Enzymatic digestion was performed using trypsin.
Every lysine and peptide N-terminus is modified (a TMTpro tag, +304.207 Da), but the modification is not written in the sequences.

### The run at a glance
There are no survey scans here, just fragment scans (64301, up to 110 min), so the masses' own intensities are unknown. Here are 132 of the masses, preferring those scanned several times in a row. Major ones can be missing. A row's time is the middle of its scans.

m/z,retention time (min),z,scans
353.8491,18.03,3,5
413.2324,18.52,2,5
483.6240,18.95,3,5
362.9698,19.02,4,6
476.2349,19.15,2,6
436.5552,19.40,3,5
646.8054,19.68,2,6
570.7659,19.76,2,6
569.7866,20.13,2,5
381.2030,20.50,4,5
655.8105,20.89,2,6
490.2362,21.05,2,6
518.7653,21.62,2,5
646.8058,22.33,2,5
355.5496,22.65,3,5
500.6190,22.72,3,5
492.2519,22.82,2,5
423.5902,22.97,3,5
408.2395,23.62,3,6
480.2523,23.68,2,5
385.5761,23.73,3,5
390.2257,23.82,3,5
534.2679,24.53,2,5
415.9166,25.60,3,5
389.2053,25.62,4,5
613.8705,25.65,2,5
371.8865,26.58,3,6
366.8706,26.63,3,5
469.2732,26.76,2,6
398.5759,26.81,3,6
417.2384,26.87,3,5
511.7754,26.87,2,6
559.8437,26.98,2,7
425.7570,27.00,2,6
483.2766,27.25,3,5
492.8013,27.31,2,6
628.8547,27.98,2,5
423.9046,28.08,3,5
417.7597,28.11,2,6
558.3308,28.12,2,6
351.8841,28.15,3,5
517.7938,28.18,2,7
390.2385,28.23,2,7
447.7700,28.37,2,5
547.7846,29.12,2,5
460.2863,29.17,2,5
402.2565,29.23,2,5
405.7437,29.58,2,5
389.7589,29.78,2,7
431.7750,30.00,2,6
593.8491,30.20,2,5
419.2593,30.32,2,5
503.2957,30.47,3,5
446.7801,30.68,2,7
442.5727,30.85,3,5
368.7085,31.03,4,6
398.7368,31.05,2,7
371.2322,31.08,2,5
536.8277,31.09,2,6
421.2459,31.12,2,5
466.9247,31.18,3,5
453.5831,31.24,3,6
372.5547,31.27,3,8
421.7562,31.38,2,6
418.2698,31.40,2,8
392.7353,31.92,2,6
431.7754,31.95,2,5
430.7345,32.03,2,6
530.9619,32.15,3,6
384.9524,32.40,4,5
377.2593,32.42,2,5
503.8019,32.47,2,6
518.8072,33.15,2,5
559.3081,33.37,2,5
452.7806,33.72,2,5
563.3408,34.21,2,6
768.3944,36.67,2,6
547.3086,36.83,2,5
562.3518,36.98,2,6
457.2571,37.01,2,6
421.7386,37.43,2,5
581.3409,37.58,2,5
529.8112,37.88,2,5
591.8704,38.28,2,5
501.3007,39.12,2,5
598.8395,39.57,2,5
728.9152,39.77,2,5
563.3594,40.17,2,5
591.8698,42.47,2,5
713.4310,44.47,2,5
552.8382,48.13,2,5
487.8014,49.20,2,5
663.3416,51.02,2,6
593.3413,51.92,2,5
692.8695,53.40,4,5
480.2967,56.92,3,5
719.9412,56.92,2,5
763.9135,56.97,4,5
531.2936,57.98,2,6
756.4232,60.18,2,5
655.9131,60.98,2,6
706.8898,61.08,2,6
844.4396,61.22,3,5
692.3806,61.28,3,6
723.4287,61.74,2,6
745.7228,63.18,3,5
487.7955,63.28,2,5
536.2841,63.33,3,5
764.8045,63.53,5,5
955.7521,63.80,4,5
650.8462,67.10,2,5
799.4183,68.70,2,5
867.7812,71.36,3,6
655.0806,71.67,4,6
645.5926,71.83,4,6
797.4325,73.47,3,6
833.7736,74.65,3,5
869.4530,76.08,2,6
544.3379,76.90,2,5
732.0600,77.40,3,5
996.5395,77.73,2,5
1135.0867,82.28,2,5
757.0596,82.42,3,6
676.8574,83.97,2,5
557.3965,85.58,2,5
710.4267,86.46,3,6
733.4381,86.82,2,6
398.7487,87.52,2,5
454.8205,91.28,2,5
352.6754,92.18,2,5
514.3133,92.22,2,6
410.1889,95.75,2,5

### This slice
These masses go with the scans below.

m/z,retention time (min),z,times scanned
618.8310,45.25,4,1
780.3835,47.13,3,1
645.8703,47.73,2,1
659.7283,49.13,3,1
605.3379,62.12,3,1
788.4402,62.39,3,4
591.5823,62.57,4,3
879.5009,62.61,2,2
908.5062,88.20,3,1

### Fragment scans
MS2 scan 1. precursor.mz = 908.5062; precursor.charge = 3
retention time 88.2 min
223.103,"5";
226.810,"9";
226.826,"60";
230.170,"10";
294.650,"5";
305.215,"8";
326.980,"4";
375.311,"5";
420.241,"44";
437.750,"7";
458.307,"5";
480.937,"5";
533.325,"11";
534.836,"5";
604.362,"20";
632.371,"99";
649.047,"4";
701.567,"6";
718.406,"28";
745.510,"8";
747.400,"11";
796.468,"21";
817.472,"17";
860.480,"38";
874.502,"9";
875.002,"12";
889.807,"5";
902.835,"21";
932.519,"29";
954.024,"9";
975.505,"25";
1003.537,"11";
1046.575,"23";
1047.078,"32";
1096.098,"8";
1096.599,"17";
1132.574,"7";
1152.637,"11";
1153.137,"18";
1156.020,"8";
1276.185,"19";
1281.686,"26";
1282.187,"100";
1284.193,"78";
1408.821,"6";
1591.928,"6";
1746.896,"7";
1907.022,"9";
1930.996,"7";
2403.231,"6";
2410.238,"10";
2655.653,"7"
Assigned peaks: 305.215 (cleaved tag), 420.241 (b1), 458.307 (y4), 533.325 (b2), 604.362 (b3), 632.371 (y6), 718.406 (b4), 747.400 (y7), 796.468 (y12^2), 817.472 (b5), 860.480 (y8), 874.502 (b6), 875.002 (b11^2), 902.835 (precursor-NH3^3), 932.519 (b12^2), 954.024 (y15^2), 975.505 (y9), 1003.537 (b7), 1046.575 (b14^2), 1047.078 (b14^2 M+1), 1096.098 (y18^2), 1096.599 (y18^2 M+1), 1132.574 (b8), 1152.637 (y19^2), 1153.137 (y19^2 M+1), 1591.928 (y12), 1907.022 (y15)
Proposed sequence: DIANVGEEALKDLDSSGIIR
Posterior probability: 99%

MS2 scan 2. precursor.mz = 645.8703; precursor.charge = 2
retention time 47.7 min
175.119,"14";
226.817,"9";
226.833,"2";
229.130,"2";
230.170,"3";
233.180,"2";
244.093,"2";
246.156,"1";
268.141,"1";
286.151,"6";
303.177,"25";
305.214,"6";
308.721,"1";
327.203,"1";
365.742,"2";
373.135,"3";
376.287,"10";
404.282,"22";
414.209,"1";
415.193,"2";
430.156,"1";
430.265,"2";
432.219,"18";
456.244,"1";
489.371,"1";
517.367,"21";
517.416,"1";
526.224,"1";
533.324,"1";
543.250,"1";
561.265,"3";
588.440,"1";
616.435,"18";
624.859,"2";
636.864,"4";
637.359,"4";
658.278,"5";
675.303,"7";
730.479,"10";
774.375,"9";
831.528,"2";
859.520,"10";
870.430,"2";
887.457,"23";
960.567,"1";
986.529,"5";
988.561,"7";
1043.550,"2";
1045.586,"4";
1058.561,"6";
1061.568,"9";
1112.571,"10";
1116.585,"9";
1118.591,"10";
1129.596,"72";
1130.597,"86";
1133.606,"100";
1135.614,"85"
Assigned peaks: 175.119 (y1), 229.130 (y2-NH3), 246.156 (y2), 286.151 (y3-NH3), 303.177 (y3), 305.214 (cleaved tag), 327.203 (int. LVN), 373.135 (int. NEE), 376.287 (a1), 404.282 (b1), 414.209 (y4-H2O), 415.193 (y4-NH3), 430.156 (int. NEEG), 432.219 (y4), 456.244 (int. LVNE), 489.371 (a2), 517.367 (b2), 543.250 (y5-H2O), 561.265 (y5), 588.440 (a3), 616.435 (b3), 636.864 (precursor-H2O^2), 637.359 (precursor-NH3^2), 658.278 (y6-NH3), 675.303 (y6), 730.479 (b4), 774.375 (y7), 831.528 (a5), 859.520 (b5), 870.430 (y8-NH3), 887.457 (y8), 960.567 (a6), 988.561 (b6), 1045.586 (b7)
Proposed sequence: VLVNEEGAR
Posterior probability: 99%

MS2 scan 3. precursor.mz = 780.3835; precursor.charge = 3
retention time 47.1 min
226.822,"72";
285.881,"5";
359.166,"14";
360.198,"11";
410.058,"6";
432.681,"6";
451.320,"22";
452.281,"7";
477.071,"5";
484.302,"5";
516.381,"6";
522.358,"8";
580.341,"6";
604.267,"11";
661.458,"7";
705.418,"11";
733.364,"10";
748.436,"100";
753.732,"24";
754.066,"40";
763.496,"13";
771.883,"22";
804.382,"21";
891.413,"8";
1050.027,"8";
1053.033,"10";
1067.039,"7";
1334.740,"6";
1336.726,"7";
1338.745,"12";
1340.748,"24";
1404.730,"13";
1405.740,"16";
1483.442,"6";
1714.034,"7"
Assigned peaks: no ion series assigned
Proposed sequence: no reliable match

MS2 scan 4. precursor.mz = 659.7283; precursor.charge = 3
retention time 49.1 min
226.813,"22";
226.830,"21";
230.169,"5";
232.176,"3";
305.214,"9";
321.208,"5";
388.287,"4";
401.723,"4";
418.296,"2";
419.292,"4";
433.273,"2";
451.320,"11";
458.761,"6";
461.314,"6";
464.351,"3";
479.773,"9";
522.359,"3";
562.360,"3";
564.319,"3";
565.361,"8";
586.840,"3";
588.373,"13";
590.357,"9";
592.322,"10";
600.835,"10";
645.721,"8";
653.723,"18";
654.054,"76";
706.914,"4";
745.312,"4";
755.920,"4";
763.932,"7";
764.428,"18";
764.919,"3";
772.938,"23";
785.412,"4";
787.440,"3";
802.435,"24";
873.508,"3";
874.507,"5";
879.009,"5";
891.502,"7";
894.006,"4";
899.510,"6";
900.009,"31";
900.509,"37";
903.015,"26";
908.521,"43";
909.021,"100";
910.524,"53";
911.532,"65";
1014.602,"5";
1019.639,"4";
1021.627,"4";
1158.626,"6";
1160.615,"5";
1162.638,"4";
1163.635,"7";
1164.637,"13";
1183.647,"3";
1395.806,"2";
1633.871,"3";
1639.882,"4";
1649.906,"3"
Assigned peaks: 305.214 (cleaved tag), 401.723 (b4^2), 451.320 (y1), 461.314 (b1), 479.773 (b5^2), 562.360 (a2), 565.361 (y2), 588.373 (y7^2), 590.357 (b2), 592.322 (b7-NH3^2), 600.835 (b7^2), 653.723 (precursor-H2O^3), 654.054 (precursor-NH3^3), 706.914 (b9^2), 763.932 (b10^2), 785.412 (b4-NH3), 802.435 (b4), 1019.639 (y6), 1183.647 (b7-NH3)
Proposed sequence: REPDRIEIVNK
Posterior probability: 99%

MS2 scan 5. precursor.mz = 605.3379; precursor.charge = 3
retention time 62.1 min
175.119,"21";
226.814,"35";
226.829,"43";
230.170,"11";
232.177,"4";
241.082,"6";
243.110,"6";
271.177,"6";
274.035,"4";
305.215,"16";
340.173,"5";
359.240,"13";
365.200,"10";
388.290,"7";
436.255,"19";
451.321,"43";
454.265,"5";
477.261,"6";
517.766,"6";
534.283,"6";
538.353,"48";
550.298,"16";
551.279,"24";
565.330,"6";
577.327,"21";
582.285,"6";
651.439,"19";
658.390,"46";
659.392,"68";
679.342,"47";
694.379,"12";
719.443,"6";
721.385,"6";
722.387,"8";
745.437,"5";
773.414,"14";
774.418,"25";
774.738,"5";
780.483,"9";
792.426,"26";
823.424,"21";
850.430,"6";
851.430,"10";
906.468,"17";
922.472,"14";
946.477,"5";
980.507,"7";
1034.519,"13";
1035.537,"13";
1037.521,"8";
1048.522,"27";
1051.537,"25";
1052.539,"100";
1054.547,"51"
Assigned peaks: 305.215 (cleaved tag), 436.255 (b1), 451.321 (y1), 538.353 (y2), 550.298 (b2), 651.439 (y3), 679.342 (b3), 774.418 (b4-H2O), 780.483 (y4), 792.426 (b4), 906.468 (b5), 1034.519 (b6)
Proposed sequence: MNELNQEISK
Posterior probability: 99%

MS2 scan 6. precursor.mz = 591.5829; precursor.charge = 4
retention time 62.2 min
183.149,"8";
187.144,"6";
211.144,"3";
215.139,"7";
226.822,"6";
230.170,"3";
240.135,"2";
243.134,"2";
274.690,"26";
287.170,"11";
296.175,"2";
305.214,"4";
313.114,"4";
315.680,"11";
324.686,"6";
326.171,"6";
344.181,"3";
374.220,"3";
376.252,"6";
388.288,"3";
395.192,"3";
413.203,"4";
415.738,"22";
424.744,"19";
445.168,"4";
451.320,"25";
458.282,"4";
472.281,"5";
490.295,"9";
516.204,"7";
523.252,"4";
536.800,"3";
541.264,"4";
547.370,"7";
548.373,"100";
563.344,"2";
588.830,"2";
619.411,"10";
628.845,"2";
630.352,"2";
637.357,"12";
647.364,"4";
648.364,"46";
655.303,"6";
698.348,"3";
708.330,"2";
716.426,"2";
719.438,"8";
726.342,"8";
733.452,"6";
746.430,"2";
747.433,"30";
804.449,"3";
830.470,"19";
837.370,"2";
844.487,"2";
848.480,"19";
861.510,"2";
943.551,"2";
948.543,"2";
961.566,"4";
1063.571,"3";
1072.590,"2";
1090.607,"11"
Assigned peaks: 183.149 (int. PI-CO), 187.144 (int. TL-CO), 211.144 (int. PI), 215.139 (int. TL), 243.134 (int. LE), 274.690 (y2^2), 305.214 (cleaved tag), 326.171 (int. PIN[+0.9840]), 344.181 (int. TLE), 376.252 (b1), 413.203 (int. PIN[+0.9840]S), 445.168 (int. N[+0.9840]SQN), 451.320 (y1), 472.281 (b2-H2O), 490.295 (b2), 541.264 (int. PIN[+0.9840]SQ), 548.373 (y2), 563.344 (a3), 588.830 (y8^2), 619.411 (y3), 628.845 (y9-NH3^2), 630.352 (b4-H2O), 637.357 (y9^2), 648.364 (b4), 655.303 (int. PIN[+0.9840]SQN), 716.426 (y4-NH3), 719.438 (a5), 733.452 (y4), 747.433 (b5), 830.470 (b6-H2O), 844.487 (y5-NH3), 848.480 (b6), 861.510 (y5), 943.551 (b7-H2O), 948.543 (y6), 961.566 (b7), 1063.571 (y7), 1072.590 (b8-H2O), 1090.607 (b8)
Proposed sequence: ANTGVTLEPIN[+0.9840]SQNAPK
Posterior probability: 98%

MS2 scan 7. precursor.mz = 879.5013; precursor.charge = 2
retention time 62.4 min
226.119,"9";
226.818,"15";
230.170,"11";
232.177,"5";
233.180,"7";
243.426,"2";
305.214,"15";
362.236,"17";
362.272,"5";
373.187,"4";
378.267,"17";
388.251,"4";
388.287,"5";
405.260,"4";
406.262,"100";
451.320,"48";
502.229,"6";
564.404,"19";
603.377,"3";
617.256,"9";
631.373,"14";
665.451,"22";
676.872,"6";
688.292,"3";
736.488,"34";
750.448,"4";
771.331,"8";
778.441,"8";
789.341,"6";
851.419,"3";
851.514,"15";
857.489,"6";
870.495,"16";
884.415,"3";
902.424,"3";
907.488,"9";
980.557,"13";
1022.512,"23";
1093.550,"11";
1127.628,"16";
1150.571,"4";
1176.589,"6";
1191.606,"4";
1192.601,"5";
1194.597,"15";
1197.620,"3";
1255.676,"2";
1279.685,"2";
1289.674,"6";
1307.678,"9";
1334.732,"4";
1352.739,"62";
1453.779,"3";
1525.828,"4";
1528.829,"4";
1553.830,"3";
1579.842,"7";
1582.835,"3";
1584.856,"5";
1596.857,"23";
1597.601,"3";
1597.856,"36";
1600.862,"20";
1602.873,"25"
Assigned peaks: 226.119 (int. PQ), 305.214 (cleaved tag), 373.187 (int. PQF), 378.267 (a1), 406.262 (b1), 451.320 (y1), 502.229 (int. PQFE), 564.404 (y2), 603.377 (a3), 617.256 (int. PQFED), 631.373 (b3), 665.451 (y3), 676.872 (y9^2), 688.292 (int. PQFEDA), 736.488 (y4), 750.448 (a4), 778.441 (b4), 851.514 (y5), 870.495 (precursor-H2O^2), 907.488 (b5), 980.557 (y6), 1022.512 (b6), 1093.550 (b7), 1127.628 (y7), 1176.589 (b8-H2O), 1194.597 (b8), 1255.676 (y8), 1279.685 (a9), 1289.674 (b9-H2O), 1307.678 (b9), 1334.732 (y9-H2O), 1352.739 (y9)
Proposed sequence: TPQFEDATIK
Posterior probability: 99%

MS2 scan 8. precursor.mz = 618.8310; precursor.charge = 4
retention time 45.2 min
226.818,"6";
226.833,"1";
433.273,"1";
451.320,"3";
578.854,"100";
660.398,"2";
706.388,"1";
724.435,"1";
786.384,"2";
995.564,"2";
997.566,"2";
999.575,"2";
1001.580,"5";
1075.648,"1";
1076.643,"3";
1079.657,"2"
Assigned peaks: 433.273 (b1), 660.398 (b4), 786.384 (y15^2)
Proposed sequence: QAVGIQGSGPVNSQNRPAMTR
Posterior probability: 60%

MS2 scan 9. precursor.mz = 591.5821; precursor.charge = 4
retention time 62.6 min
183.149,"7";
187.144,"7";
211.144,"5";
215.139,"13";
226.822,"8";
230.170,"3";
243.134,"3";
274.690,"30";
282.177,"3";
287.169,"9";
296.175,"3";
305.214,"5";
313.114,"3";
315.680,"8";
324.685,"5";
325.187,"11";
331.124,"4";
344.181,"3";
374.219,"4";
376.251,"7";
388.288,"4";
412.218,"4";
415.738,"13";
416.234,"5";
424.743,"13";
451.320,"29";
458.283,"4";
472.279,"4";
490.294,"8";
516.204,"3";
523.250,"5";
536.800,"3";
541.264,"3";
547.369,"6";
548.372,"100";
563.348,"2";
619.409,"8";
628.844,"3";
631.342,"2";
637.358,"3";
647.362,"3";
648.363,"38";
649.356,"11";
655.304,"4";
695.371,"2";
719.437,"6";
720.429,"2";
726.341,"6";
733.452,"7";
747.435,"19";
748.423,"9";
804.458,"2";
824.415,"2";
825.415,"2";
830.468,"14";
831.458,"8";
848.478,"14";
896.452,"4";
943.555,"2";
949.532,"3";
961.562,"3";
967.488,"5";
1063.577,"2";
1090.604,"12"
Same precursor as scan 6 and at about the same time. A modification may sit on another residue here, which would move the fragments between the two sites. Shared peaks include that scan's b8, y1, y2, y2^2, y3, y4, y7 and y9^2.
Assigned peaks: 183.149 (int. PI-CO), 187.144 (int. TL-CO), 211.144 (int. PI), 215.139 (int. TL), 243.134 (int. LE), 274.690 (y2^2), 305.214 (cleaved tag), 313.114 (int. NSQ[+0.9840]-H2O), 325.187 (int. PIN), 331.124 (int. NSQ[+0.9840]), 344.181 (int. TLE), 376.251 (b1), 412.218 (int. PINS), 451.320 (y1), 472.279 (b2-H2O), 490.294 (b2), 541.264 (int. PINSQ[+0.9840]), 548.372 (y2), 563.348 (a3), 619.409 (y3), 628.844 (y9-NH3^2), 631.342 (b4-NH3), 637.358 (y9^2), 648.363 (b4), 655.304 (int. PINSQ[+0.9840]N), 719.437 (a5), 733.452 (y4), 747.435 (b5), 830.468 (b6-H2O), 831.458 (b6-NH3), 848.478 (b6), 943.555 (b7-H2O), 949.532 (y6), 961.562 (b7), 1063.577 (y7), 1090.604 (b8)
Proposed sequence: ANTGVTLEPINSQ[+0.9840]NAPK
Posterior probability: 70%
Runners-up: ANTGVTLEPIN[+0.9840]SQNAPK (25%)

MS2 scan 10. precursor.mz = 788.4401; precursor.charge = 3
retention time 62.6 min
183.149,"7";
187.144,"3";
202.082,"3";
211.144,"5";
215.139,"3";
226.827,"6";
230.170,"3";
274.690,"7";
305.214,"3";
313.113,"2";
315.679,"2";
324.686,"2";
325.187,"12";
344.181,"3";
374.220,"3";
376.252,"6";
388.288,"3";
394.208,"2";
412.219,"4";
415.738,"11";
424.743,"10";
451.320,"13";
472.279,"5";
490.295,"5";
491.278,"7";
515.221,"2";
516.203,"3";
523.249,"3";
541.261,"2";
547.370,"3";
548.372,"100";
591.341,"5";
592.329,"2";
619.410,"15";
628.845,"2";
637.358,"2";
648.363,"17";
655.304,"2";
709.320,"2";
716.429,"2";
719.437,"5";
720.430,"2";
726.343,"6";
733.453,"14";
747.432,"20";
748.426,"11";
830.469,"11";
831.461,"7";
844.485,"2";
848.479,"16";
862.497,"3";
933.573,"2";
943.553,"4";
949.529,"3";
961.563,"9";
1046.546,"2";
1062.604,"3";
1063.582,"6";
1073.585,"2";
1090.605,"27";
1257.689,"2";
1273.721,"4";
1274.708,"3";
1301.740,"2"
The same neutral mass as scan 6, at another charge and at about the same time. A modification may sit on another residue here, which would move the fragments between the two sites. Shared peaks include scan 6's b7, b8, y1, y2, y2^2, y3, y4 and y9^2.
Assigned peaks: 183.149 (int. PI-CO), 187.144 (int. TL-CO), 202.082 (int. NS), 211.144 (int. PI), 215.139 (int. TL), 274.690 (y2^2), 305.214 (cleaved tag), 325.187 (int. PIN), 344.181 (int. TLE), 376.252 (b1), 412.219 (int. PINS), 451.320 (y1), 472.279 (b2-H2O), 490.295 (b2), 541.261 (int. PINSQ[+0.9840]), 548.372 (y2), 591.341 (b3), 619.410 (y3), 628.845 (y9-NH3^2), 637.358 (y9^2), 648.363 (b4), 655.304 (int. PINSQ[+0.9840]N), 716.429 (y4-NH3), 719.437 (a5), 733.453 (y4), 747.432 (b5), 830.469 (b6-H2O), 831.461 (b6-NH3), 848.479 (b6), 862.497 (y5), 933.573 (a7), 943.553 (b7-H2O), 949.529 (y6), 961.563 (b7), 1046.546 (y7-NH3), 1073.585 (b8-NH3), 1090.605 (b8)
Proposed sequence: ANTGVTLEPINSQ[+0.9840]NAPK
Posterior probability: 95%

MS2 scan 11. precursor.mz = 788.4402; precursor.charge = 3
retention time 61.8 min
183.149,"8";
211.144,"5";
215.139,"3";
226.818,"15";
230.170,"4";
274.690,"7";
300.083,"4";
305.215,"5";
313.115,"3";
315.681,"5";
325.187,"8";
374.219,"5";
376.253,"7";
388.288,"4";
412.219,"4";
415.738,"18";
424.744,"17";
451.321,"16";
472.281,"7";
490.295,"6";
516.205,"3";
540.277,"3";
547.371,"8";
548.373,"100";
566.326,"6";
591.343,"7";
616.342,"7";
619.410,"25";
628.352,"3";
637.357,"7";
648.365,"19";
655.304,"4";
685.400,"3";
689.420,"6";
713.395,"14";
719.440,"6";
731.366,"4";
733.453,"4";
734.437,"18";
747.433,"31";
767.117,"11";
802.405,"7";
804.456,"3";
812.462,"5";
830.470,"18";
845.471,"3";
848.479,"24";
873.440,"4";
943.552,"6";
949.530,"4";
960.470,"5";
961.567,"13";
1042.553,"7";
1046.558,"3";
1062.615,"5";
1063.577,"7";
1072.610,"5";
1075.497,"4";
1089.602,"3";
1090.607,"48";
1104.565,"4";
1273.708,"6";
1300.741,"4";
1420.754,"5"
Same precursor as scan 10. A modification may sit on another residue here, which would move the fragments between the two sites. The peaks in common include that scan's b7, b8, y1, y2, y2^2, y3, y6 and y9^2.
Assigned peaks: 183.149 (int. PI-CO), 211.144 (int. PI), 215.139 (int. TL), 274.690 (y2^2), 305.215 (cleaved tag), 325.187 (int. PIN), 376.253 (b1), 412.219 (int. PINS), 451.321 (y1), 472.281 (b2-H2O), 490.295 (b2), 540.277 (int. PINSQ), 548.373 (y2), 591.343 (b3), 619.410 (y3), 628.352 (y9-H2O^2), 637.357 (y9^2), 648.365 (b4), 655.304 (int. PINSQN[+0.9840]), 719.440 (a5), 734.437 (y4), 747.433 (b5), 830.470 (b6-H2O), 845.471 (y5-NH3), 848.479 (b6), 943.552 (b7-H2O), 949.530 (y6), 961.567 (b7), 1062.615 (a8), 1063.577 (y7), 1090.607 (b8), 1273.708 (y9), 1300.741 (b10)
Proposed sequence: ANTGVTLEPINSQN[+0.9840]APK
Posterior probability: 95%
Runners-up: ANTGVTLEPINSQ[+0.9840]NAPK (5%)

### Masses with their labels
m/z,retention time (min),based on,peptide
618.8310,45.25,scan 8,QAVGIQGSGPVNSQNRPAMTR (uncertain)
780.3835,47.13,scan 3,unlabelled
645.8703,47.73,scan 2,VLVNEEGAR
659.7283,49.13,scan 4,REPDRIEIVNK
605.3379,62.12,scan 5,MNELNQEISK
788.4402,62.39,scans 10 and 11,ANTGVTLEPINSQ[+0.9840]NAPK
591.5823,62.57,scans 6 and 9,ANTGVTLEPIN[+0.9840]SQNAPK
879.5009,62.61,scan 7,TPQFEDATIK
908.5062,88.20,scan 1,DIANVGEEALKDLDSSGIIR